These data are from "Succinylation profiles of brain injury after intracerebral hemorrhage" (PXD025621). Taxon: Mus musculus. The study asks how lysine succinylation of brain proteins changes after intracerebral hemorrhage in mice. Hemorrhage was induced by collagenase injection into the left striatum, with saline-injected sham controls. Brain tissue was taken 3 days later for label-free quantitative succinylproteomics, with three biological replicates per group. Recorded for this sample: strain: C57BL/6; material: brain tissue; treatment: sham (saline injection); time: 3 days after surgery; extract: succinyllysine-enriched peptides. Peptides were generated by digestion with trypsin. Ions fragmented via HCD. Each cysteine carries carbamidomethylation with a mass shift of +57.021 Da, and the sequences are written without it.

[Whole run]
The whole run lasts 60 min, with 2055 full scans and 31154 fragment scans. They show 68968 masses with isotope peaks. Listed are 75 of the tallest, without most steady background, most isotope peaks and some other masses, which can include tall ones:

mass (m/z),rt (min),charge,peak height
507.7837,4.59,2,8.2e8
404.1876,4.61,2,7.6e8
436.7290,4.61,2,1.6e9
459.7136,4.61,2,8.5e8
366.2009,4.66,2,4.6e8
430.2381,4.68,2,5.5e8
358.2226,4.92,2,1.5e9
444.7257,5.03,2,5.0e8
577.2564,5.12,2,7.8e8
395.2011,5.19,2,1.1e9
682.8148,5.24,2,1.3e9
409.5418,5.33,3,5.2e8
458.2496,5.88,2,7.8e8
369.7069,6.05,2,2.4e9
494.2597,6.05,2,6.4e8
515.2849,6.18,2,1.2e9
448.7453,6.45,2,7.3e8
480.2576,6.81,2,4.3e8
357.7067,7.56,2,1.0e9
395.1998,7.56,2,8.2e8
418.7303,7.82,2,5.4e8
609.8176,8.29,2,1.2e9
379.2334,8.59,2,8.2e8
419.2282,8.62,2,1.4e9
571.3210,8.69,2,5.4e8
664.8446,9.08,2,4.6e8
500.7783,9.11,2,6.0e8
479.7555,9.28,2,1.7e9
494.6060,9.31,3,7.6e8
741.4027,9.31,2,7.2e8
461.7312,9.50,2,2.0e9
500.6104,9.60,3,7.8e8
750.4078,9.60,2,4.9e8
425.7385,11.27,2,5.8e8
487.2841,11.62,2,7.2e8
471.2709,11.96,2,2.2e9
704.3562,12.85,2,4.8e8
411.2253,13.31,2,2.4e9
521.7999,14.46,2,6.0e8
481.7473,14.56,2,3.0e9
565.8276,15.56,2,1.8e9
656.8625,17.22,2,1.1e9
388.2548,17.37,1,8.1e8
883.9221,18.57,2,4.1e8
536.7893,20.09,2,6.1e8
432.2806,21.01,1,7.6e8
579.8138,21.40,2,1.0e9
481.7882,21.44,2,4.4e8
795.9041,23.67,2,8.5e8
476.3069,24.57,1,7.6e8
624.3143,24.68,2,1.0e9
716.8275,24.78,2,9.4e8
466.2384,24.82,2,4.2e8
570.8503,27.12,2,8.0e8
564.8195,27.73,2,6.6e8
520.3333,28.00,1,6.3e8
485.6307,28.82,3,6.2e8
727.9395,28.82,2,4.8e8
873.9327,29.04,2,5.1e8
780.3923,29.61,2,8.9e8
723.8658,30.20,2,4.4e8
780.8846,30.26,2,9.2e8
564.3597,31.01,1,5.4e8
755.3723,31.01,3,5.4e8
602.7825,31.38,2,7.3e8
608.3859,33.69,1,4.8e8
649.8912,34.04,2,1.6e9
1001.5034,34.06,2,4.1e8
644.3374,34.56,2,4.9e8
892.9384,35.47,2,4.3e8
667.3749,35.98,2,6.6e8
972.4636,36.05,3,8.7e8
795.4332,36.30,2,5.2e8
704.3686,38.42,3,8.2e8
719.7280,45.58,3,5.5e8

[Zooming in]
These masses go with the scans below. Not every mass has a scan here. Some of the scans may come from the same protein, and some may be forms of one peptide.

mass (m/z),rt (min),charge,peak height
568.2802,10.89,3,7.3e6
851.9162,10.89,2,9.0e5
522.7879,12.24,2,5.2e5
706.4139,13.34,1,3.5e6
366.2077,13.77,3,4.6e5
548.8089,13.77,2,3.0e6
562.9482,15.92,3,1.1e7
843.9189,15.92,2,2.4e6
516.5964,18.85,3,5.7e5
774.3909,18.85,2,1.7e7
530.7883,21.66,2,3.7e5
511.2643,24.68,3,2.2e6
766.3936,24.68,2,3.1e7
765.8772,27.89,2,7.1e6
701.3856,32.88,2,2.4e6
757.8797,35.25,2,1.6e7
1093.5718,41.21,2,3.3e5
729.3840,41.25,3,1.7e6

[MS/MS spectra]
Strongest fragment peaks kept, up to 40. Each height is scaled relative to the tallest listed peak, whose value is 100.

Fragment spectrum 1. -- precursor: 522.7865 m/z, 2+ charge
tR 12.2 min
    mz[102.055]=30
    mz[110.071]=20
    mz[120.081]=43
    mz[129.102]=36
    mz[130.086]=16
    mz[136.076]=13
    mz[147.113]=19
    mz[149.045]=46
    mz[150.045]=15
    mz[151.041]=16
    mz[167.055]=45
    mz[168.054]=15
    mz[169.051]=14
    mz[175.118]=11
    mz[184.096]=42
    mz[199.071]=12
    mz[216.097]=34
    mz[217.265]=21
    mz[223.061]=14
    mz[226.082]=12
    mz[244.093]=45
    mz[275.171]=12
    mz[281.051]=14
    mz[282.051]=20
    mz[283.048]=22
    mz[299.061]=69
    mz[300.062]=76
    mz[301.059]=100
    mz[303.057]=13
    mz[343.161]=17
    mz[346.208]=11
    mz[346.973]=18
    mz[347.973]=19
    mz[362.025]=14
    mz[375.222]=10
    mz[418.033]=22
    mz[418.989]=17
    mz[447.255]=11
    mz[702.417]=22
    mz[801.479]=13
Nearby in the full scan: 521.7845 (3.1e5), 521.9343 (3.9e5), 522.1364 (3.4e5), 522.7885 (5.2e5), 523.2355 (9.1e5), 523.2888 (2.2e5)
Fragment ions:
ion	m/z
y1 +K	147.113
y3 +AG	275.171
y4 +A	346.208
y5 +T	447.255
y8 +AAL	702.417
y9 +V	801.479
b2 +NE	244.093
b3 +V	343.161
y1-H2O	129.102
y1-NH3	130.086
b2-H2O	226.082
a2	216.097
Imm-E	102.055
Proposed peptide: NEVAALTAAGK
Confidence: 99%
Alternatives: -

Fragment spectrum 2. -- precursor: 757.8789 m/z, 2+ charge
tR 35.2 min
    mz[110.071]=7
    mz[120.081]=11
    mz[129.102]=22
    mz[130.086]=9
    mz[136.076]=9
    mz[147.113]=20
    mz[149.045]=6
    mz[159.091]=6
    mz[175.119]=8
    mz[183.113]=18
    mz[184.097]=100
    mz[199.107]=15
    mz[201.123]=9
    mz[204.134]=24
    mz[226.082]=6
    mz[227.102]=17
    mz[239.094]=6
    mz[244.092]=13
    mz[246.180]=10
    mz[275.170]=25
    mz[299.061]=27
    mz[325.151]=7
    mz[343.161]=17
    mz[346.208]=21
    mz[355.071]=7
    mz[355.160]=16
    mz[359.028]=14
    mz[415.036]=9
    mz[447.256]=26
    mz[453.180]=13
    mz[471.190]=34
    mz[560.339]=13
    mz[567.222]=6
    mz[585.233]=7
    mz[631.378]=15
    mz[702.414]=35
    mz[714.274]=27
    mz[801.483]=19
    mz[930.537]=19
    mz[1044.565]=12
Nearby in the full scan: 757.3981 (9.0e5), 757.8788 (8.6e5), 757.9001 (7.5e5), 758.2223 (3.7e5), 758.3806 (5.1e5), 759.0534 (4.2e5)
Against scan 1, the neutral mass is about 470.18 Da heavier. Shared peaks include scan 1's y1, y3, y4, y5, y8 and y9. Shifted by that mass: that scan's b2 to 714.274 (b5 here).
Fragment ions:
ion	m/z
y1 +K	147.113
y2 +G	204.134
y3 +A	275.170
y4 +A	346.208
y5 +T	447.256
y6 +L	560.339
y7 +A	631.378
y8 +A	702.414
y9 +V	801.483
y11 +NE	1044.565
b3 +(pyro)-QMK(succ)	471.190
b4 +N	585.233
b5 +E	714.274
y1-H2O	129.102
y1-NH3	130.086
b3-H2O	453.180
b4-H2O	567.222
int. NE-H2O	226.082
int. NE	244.092
int. K(succ)N	343.161
Proposed peptide: (pyro)-QMK(succ)NEVAALTAAGK
Confidence: 99%
Alternatives: -

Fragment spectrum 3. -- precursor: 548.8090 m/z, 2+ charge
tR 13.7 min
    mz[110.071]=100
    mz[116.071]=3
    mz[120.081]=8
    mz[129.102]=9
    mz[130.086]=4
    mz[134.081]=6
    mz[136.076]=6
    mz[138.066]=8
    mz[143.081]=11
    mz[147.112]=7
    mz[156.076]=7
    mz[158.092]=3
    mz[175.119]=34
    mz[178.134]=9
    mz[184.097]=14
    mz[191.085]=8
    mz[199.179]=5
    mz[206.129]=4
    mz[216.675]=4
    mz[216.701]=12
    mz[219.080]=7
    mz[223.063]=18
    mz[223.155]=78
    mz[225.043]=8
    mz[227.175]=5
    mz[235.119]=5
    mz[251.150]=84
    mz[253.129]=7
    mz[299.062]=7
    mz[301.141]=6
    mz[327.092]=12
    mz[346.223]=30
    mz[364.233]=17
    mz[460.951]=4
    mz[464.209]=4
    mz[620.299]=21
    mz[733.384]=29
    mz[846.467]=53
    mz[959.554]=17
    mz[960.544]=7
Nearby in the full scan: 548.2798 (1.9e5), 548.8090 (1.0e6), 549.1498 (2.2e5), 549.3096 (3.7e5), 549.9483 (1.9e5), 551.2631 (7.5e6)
Fragment ions:
ion	m/z
y1 +R	175.119
y4 +SSD	464.209
y6 +GV	620.299
y7 +I	733.384
y8 +I	846.467
y9 +L	959.554
b2 +HL	251.150
b3 +I	364.233
y1-NH3	158.092
b3-H2O	346.223
a2	223.155
int. LI-CO	199.179
int. LI	227.175
Imm-H	110.071
Proposed peptide: HLIIGVSSDR
Confidence: 99%
Alternatives: -

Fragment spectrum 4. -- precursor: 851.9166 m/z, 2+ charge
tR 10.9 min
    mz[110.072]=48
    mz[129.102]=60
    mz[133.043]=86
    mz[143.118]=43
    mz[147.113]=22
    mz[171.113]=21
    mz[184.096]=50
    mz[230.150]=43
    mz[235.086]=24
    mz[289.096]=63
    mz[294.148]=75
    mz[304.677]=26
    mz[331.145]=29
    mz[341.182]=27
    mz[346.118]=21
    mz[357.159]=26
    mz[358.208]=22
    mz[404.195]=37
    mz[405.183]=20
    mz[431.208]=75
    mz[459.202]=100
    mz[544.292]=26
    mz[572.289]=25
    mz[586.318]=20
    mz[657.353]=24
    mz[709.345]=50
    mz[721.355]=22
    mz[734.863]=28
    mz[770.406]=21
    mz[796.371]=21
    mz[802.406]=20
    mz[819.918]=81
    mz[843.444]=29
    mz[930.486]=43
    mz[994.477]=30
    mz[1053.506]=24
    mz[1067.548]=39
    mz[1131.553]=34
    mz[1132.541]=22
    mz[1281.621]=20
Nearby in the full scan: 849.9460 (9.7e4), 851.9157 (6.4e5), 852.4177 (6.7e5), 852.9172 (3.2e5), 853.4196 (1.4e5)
Fragment ions:
ion	m/z
y1 +K	147.113
y2 +M(ox)	294.148
y5 +AK(succ)Q	721.355
y8 +SSV	994.477
y9 +H	1131.553
b2 +GL	171.113
b3 +C	331.145
b5 +GA	459.202
b6 +I	572.289
b7 +H	709.345
b8 +S	796.371
b11 +SVA	1053.506
b12 +K(succ)	1281.621
y1-H2O	129.102
y2-CH4SO	230.150
y3-CH4SO	358.208
y3-H2O	404.195
y3-NH3	405.183
y4-CH4SO	586.318
y5-CH4SO	657.353
y8-CH4SO	930.486
y9-CH4SO	1067.548
a2	143.118
a5	431.208
a6	544.292
precursor-CH4SO++	819.918
int. CGA	289.096
Imm-H	110.072
Imm-C(cam)	133.043
Proposed peptide: GLCGAIHSSVAK(succ)QM(ox)K
Confidence: 99%
Alternatives: -

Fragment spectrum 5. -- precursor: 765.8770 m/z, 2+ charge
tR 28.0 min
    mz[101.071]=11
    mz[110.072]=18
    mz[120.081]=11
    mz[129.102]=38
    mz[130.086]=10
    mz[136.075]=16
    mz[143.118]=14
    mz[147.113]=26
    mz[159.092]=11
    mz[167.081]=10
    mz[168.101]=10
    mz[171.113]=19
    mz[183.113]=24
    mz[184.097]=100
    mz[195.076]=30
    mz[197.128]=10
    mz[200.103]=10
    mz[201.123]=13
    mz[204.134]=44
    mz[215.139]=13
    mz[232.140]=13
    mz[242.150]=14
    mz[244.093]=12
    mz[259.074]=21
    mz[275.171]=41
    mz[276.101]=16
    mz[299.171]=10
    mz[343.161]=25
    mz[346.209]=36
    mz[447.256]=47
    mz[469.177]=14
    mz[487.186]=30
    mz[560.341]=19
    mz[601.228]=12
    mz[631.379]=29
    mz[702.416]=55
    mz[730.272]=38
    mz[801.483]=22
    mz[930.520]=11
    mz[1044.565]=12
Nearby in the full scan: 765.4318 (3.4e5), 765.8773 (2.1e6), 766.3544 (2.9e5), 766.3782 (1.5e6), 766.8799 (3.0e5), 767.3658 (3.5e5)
Relative to scan 2, the neutral mass is about 16.00 Da heavier. Shared peaks include that scan's y3, y4, y5, y6, y7, y8, y9 and y11. Moved by the same mass: that scan's b3 to 487.186, b4 to 601.228, b5 to 730.272.
Fragment ions:
ion	m/z
y1 +K	147.113
y2 +G	204.134
y3 +A	275.171
y4 +A	346.209
y5 +T	447.256
y6 +L	560.341
y7 +A	631.379
y8 +A	702.416
y9 +V	801.483
y10 +E	930.520
y11 +N	1044.565
b2 +(pyro)-QM(ox)	259.074
b3 +K(succ)	487.186
b4 +N	601.228
b5 +E	730.272
y1-H2O	129.102
y1-NH3	130.086
b2-CH4SO	195.076
b3-H2O	469.177
int. VA-CO	143.118
int. VA	171.113
int. LT-H2O	197.128
int. AAG	200.103
int. LT	215.139
int. VAA	242.150
int. NE	244.093
int. K(succ)N	343.161
Imm-Q	101.071
Proposed peptide: (pyro)-QM(ox)K(succ)NEVAALTAAGK
Confidence: 99%
Alternatives: -

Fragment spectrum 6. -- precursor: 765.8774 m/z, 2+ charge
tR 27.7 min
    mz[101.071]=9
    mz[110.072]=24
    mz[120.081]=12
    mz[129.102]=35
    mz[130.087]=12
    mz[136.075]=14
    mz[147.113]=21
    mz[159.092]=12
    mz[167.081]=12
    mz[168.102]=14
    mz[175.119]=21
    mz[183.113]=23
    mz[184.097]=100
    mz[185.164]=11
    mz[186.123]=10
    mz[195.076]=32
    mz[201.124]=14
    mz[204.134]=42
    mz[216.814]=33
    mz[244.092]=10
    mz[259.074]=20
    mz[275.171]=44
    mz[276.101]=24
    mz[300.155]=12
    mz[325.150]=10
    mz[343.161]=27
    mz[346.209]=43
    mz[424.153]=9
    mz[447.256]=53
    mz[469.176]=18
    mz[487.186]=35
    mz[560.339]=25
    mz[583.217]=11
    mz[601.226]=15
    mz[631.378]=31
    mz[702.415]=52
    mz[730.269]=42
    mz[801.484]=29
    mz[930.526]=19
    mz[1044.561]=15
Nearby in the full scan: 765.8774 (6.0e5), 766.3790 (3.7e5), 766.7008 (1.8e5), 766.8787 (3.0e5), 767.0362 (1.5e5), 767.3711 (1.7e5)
Same precursor as scan 5 and at about the same time. Shared peaks include scan 5's y4, y5, y6, y7, y8, y9, y10 and y11.
Fragment ions:
ion	m/z
y1 +K	147.113
y2 +G	204.134
y3 +A	275.171
y4 +A	346.209
y5 +T	447.256
y6 +L	560.339
y7 +A	631.378
y8 +A	702.415
y9 +V	801.484
y10 +E	930.526
y11 +N	1044.561
b2 +(pyro)-QM(ox)	259.074
b3 +K(succ)	487.186
b4 +N	601.226
b5 +E	730.269
y1-H2O	129.102
y1-NH3	130.087
y2-H2O	186.123
b2-CH4SO	195.076
b3-H2O	469.176
b4-H2O	583.217
int. NE	244.092
int. EVA	300.155
int. K(succ)N	343.161
Imm-Q	101.071
Proposed peptide: (pyro)-QM(ox)K(succ)NEVAALTAAGK
Confidence: 99%
Alternatives: -

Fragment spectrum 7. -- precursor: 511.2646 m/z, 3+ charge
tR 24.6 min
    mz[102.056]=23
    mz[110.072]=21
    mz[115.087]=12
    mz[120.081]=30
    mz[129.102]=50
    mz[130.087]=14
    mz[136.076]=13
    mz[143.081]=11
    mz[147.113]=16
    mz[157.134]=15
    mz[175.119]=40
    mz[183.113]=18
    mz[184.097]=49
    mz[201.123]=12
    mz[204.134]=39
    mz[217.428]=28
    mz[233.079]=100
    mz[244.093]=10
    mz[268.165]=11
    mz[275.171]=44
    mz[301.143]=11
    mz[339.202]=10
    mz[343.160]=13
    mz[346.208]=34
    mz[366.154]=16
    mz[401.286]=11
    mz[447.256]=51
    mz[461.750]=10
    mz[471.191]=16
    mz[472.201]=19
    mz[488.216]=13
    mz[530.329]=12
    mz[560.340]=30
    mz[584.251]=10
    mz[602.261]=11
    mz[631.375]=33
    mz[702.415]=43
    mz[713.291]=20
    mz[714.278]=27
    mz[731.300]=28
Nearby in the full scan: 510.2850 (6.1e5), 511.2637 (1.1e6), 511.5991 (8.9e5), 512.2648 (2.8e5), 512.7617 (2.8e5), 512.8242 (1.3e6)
Against scan 2, the neutral mass is about 17.03 Da heavier. Shared peaks include that scan's y1, y2, y3, y4, y5, y6, y7 and y8. Shifted by that mass: scan 2's b3 to 488.216, b4 to 602.261, b5 to 731.300.
Fragment ions:
ion	m/z
y1 +K	147.113
y2 +G	204.134
y3 +A	275.171
y4 +A	346.208
y5 +T	447.256
y6 +L	560.340
y7 +A	631.375
y8 +A	702.415
b3 +QMK(succ)	488.216
b4 +N	602.261
b5 +E	731.300
b5++	366.154
y1-H2O	129.102
y1-NH3	130.087
b3-NH3	471.191
b4-H2O	584.251
b5-H2O	713.291
b5-NH3	714.278
int. AA-CO	115.087
int. AA	143.081
int. NE	244.093
int. K(succ)N	343.160
int. K(succ)NE	472.201
Imm-E	102.056
Proposed peptide: QMK(succ)NEVAALTAAGK
Confidence: 99%
Alternatives: -

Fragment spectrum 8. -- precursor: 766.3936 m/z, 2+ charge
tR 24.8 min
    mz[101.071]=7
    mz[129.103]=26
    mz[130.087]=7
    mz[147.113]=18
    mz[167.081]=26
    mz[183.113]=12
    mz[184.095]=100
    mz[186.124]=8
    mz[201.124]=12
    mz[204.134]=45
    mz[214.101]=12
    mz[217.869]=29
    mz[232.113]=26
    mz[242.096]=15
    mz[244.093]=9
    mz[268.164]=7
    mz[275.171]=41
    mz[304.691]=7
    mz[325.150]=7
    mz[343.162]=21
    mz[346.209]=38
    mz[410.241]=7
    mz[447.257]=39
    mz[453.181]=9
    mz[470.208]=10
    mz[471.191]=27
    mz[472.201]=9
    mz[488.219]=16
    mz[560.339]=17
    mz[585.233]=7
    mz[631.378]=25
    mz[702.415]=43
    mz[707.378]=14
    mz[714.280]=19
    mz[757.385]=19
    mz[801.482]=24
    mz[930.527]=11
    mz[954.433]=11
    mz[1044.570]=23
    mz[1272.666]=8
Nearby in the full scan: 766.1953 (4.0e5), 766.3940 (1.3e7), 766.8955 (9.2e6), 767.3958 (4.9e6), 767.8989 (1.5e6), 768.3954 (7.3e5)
Same neutral mass as scan 7, in a different charge state and at about the same time. Shared peaks include scan 7's y1, y2, y3, y4, y5, y6, y7 and y8.
Fragment ions:
ion	m/z
y1 +K	147.113
y2 +G	204.134
y3 +A	275.171
y4 +A	346.209
y5 +T	447.257
y6 +L	560.339
y7 +A	631.378
y8 +A	702.415
y9 +V	801.482
y10 +E	930.527
y11 +N	1044.570
b3 +QMK(succ)	488.219
y1-H2O	129.103
y1-NH3	130.087
y2-H2O	186.124
b2-H2O	242.096
b3-H2O	470.208
b3-NH3	471.191
b4-NH3	585.233
b5-NH3	714.280
b8-H2O	954.433
a1	101.071
a2	232.113
precursor-H2O++	757.385
int. NE	244.093
int. K(succ)N	343.162
int. K(succ)NE	472.201
Proposed peptide: QMK(succ)NEVAALTAAGK
Confidence: 99%
Alternatives: -

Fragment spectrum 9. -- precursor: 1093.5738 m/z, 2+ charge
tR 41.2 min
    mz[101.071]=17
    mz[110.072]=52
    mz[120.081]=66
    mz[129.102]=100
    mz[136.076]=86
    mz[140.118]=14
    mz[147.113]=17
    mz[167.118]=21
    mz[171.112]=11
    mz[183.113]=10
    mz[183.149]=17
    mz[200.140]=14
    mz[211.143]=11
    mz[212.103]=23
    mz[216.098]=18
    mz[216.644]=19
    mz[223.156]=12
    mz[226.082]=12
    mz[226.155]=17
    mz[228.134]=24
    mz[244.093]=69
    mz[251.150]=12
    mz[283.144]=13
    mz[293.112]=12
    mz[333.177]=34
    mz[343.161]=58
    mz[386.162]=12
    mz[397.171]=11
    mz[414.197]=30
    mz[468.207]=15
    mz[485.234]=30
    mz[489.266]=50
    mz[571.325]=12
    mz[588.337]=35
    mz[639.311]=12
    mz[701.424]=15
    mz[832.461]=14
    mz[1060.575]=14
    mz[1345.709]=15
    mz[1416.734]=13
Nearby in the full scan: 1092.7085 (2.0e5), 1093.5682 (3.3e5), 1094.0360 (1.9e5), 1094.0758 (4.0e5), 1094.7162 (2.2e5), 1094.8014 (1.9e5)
Compared with scan 1, the neutral mass is about 1141.57 Da heavier. Recurring here: scan 1's b2, b3 and y1. Shifted by that mass: scan 1's y3 to 1416.734 (y13 here).
Fragment ions:
ion	m/z
y1 +K	147.113
y3 +GE	333.177
y5 +GV	489.266
y6 +V	588.337
y7 +I	701.424
y8 +M	832.461
y10 +EV	1060.575
y12 +GK(succ)	1345.709
y13 +A	1416.734
b2 +NE	244.093
b3 +V	343.161
b4 +A	414.197
b5 +A	485.234
y1-H2O	129.102
b2-H2O	226.082
b4-NH3	397.171
b5-NH3	468.207
a2	216.098
int. VA	171.112
Proposed peptide: NEVAALTAAGK(succ)EVMIVGVGEK
Confidence: 99%
Alternatives: -

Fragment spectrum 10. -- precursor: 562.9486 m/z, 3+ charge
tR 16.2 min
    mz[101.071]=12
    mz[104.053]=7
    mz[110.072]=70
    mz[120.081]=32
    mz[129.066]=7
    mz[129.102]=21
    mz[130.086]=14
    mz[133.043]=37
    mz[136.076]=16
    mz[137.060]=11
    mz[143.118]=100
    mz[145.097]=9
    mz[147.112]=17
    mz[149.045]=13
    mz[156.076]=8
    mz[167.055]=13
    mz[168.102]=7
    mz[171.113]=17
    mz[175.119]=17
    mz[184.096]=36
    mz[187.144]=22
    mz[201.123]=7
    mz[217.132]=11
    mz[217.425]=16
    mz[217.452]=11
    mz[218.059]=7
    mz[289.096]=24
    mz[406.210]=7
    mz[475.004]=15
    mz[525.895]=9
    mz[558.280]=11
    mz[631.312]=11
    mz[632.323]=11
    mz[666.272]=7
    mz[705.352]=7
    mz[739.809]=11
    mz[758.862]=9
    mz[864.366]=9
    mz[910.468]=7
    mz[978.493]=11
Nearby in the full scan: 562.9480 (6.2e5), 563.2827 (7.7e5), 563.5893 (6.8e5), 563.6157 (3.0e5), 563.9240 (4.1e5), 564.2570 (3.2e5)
Compared with scan 4, the neutral mass is about 15.99 Da lighter. Shared peaks include that scan's b2 and y1. Shifted by that mass: scan 4's y5 to 705.352, y8 to 978.493.
Fragment ions:
ion	m/z
y1 +K	147.112
y3 +QM	406.210
y5 +AK(succ)	705.352
y8 +SSV	978.493
y9++ +H	558.280
y13++	758.862
b2 +GL	171.113
y1-H2O	129.102
y1-NH3	130.086
a2	143.118
int. GA	129.066
int. CG	218.059
int. CGA	289.096
Imm-Q	101.071
Imm-M	104.053
Imm-H	110.072
Imm-C(cam)	133.043
Proposed peptide: GLCGAIHSSVAK(succ)QMK
Confidence: 90%
Alternatives: -

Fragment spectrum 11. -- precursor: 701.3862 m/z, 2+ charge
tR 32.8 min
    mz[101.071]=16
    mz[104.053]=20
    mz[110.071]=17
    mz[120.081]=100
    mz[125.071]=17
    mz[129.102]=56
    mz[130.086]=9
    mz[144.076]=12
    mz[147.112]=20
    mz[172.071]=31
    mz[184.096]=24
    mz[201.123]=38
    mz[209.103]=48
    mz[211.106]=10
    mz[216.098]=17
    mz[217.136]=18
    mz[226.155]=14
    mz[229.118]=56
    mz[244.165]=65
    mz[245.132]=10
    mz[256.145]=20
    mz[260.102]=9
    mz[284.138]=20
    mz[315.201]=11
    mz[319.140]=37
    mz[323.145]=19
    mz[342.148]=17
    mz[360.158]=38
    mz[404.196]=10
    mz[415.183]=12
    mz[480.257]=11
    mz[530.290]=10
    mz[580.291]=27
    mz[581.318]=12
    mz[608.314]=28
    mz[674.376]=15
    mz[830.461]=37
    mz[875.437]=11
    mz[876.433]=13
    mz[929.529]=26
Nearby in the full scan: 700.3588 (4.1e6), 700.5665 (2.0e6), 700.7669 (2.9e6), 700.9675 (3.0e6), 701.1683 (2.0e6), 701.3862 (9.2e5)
Fragment ions:
ion	m/z
y1 +K	147.112
y5	674.376
y7 +GV	830.461
y8 +V	929.529
b2 +EV	229.118
b3 +M	360.158
y1-H2O	129.102
y1-NH3	130.086
b2-H2O	211.106
b3-H2O	342.148
a2	201.123
int. GEK(succ)	415.183
Imm-M	104.053
Proposed peptide: EVMIVGVGEK(succ)IK
Confidence: 99%
Alternatives: -

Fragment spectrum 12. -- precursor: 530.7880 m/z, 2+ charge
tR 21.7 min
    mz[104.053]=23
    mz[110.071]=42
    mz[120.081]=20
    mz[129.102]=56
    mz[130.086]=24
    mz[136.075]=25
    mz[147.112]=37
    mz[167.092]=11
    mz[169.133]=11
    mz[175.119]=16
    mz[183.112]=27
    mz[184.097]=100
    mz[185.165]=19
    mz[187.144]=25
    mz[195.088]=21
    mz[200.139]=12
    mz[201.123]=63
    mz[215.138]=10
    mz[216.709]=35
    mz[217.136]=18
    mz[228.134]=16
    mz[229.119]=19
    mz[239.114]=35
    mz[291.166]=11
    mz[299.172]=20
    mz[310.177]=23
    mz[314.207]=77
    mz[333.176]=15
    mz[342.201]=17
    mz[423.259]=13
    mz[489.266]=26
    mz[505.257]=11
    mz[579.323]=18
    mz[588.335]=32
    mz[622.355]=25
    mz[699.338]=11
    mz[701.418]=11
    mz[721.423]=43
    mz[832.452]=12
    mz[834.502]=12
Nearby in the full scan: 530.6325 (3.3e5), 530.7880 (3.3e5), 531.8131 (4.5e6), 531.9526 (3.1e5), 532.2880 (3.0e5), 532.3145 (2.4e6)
Relative to scan 11, the neutral mass is about 341.20 Da lighter. Shared peaks include scan 11's b2 and y1. Shifted by that mass: that scan's y5 to 333.176 (y3 here), y7 to 489.266 (y5 here), y8 to 588.335 (y6 here).
Fragment ions:
ion	m/z
y1 +K	147.112
y3 +GE	333.176
y5 +GV	489.266
y6 +V	588.335
y7 +I	701.418
y8 +M	832.452
b2 +EV	229.119
y1-H2O	129.102
y1-NH3	130.086
a2	201.123
Imm-M	104.053
Proposed peptide: EVMIVGVGEK
Confidence: 95%
Alternatives: -

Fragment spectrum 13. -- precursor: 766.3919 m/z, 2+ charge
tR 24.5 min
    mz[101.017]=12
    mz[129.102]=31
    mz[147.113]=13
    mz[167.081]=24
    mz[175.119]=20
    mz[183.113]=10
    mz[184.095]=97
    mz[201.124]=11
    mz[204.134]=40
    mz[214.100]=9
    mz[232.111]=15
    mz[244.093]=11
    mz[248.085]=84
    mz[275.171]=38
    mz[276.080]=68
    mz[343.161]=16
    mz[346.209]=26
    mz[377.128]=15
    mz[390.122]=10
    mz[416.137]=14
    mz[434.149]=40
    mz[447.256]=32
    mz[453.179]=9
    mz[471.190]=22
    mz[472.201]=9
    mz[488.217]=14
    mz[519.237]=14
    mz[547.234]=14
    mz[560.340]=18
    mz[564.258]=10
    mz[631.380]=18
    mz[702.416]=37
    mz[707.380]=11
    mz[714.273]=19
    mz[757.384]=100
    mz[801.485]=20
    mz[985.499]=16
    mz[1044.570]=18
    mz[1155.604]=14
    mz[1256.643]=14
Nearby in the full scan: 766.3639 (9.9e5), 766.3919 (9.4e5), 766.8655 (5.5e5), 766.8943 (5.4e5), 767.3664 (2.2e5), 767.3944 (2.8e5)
Same neutral mass as scan 7, at another charge and at about the same time. Shared peaks include scan 7's y1, y2, y3, y4, y5, y6, y7 and y8.
Fragment ions:
ion	m/z
y1 +K	147.113
y2 +G	204.134
y3 +A	275.171
y4 +A	346.209
y5 +T	447.256
y6 +L	560.340
y7 +A	631.380
y8 +A	702.416
y9 +V	801.485
y11 +NE	1044.570
b3 +QMK(succ)	488.217
y1-H2O	129.102
b3-NH3	471.190
b5-NH3	714.273
a2	232.111
precursor-H2O++	757.384
int. NE	244.093
int. K(succ)N	343.161
int. K(succ)NE	472.201
Proposed peptide: QMK(succ)NEVAALTAAGK
Confidence: 99%
Alternatives: -

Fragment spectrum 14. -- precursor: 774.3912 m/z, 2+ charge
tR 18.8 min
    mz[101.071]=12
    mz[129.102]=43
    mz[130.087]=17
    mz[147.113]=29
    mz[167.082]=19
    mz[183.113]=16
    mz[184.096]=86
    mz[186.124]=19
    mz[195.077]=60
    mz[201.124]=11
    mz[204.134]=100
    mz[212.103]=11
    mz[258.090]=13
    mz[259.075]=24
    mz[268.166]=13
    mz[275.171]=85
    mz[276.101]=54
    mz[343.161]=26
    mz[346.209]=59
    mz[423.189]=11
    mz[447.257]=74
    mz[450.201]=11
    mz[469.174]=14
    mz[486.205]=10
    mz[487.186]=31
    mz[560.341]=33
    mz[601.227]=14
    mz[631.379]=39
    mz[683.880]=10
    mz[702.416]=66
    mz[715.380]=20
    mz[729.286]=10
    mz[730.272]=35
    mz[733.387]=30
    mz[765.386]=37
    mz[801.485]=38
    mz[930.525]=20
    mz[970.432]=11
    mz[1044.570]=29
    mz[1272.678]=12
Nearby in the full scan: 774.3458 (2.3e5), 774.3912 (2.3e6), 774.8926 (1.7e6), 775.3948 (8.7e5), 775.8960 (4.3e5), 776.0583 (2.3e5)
Compared with scan 8, the neutral mass is about 16.00 Da heavier. Shared peaks include scan 8's y4, y5, y6, y7, y8, y9, y10 and y11.
Fragment ions:
ion	m/z
y1 +K	147.113
y2 +G	204.134
y3 +A	275.171
y4 +A	346.209
y5 +T	447.257
y6 +L	560.341
y7 +A	631.379
y8 +A	702.416
y9 +V	801.485
y10 +E	930.525
y11 +N	1044.570
y12 +K(succ)	1272.678
b2 +QM(ox)	276.101
y1-H2O	129.102
y1-NH3	130.087
y2-H2O	186.124
b2-CH4SO	212.103
b2-H2O	258.090
b2-NH3	259.075
b3-H2O	486.205
b3-NH3	487.186
b4-NH3	601.227
b5-H2O	729.286
b5-NH3	730.272
b7-H2O++	450.201
b8-H2O	970.432
a1	101.071
precursor-H2O++	765.386
int. K(succ)N	343.161
Proposed peptide: QM(ox)K(succ)NEVAALTAAGK
Confidence: 99%
Alternatives: -

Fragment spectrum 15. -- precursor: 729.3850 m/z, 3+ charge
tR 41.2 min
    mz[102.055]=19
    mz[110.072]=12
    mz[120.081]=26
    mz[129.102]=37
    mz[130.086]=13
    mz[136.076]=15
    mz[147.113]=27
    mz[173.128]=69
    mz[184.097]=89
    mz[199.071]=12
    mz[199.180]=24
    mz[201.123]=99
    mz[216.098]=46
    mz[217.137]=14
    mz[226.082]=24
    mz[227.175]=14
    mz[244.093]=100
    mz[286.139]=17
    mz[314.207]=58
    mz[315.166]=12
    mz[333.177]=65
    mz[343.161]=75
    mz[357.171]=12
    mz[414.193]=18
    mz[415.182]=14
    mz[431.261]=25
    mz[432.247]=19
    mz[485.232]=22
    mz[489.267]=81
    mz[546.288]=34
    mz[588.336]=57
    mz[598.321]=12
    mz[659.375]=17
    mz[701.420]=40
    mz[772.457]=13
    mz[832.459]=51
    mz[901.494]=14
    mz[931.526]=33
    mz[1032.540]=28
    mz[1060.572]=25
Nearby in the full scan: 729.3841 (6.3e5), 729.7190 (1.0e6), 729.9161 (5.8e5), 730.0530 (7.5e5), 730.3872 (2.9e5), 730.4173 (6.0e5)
Same neutral mass as scan 9, in a different charge state and at about the same time. Recurring here: that scan's b5, y1, y3, y5, y6, y7, y8 and y10.
Fragment ions:
ion	m/z
y1 +K	147.113
y3 +GE	333.177
y4 +V	432.247
y5 +G	489.267
y6 +V	588.336
y7 +I	701.420
y8 +M	832.459
y9 +V	931.526
y10 +E	1060.572
b2 +NE	244.093
b3 +V	343.161
b5 +AA	485.232
b6 +L	598.321
y1-H2O	129.102
y1-NH3	130.086
b2-H2O	226.082
a2	216.098
a3	315.166
int. GK(succ)	286.139
int. GK(succ)E	415.182
Imm-E	102.055
Proposed peptide: NEVAALTAAGK(succ)EVMIVGVGEK
Confidence: 99%
Alternatives: -

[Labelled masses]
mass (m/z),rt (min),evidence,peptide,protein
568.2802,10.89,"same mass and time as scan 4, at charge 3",GLCGAIHSSVAK(succ)QM(ox)K,Atp5f1c
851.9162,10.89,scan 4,GLCGAIHSSVAK(succ)QM(ox)K,Atp5f1c
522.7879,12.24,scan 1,NEVAALTAAGK,Atp5f1c
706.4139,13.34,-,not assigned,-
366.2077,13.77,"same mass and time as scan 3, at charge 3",HLIIGVSSDR,Atp5f1c
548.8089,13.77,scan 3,HLIIGVSSDR,Atp5f1c
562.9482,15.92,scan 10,GLCGAIHSSVAK(succ)QMK,Atp5f1c
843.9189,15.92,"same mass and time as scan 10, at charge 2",GLCGAIHSSVAK(succ)QMK,Atp5f1c
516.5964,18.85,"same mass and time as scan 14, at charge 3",QM(ox)K(succ)NEVAALTAAGK,Atp5f1c
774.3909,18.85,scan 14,QM(ox)K(succ)NEVAALTAAGK,Atp5f1c
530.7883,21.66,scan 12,EVMIVGVGEK,Atp5f1c
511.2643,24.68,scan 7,QMK(succ)NEVAALTAAGK,Atp5f1c
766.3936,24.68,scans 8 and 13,QMK(succ)NEVAALTAAGK,Atp5f1c
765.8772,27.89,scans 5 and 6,(pyro)-QM(ox)K(succ)NEVAALTAAGK,Atp5f1c
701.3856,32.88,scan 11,EVMIVGVGEK(succ)IK,Atp5f1c
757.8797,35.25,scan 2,(pyro)-QMK(succ)NEVAALTAAGK,Atp5f1c
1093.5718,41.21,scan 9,NEVAALTAAGK(succ)EVMIVGVGEK,Atp5f1c
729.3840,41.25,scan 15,NEVAALTAAGK(succ)EVMIVGVGEK,Atp5f1c

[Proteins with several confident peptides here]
- Scans 1, 2, 3, 4, 5, 6, 7, 8, 9, 10, 11, 12, 13, 14 and 15: 7 peptides of ATP synthase F(1) complex subunit gamma, mitochondrial (Atp5f1c, Q91VR2). These scans cover residues 91-138 of its 298 residues.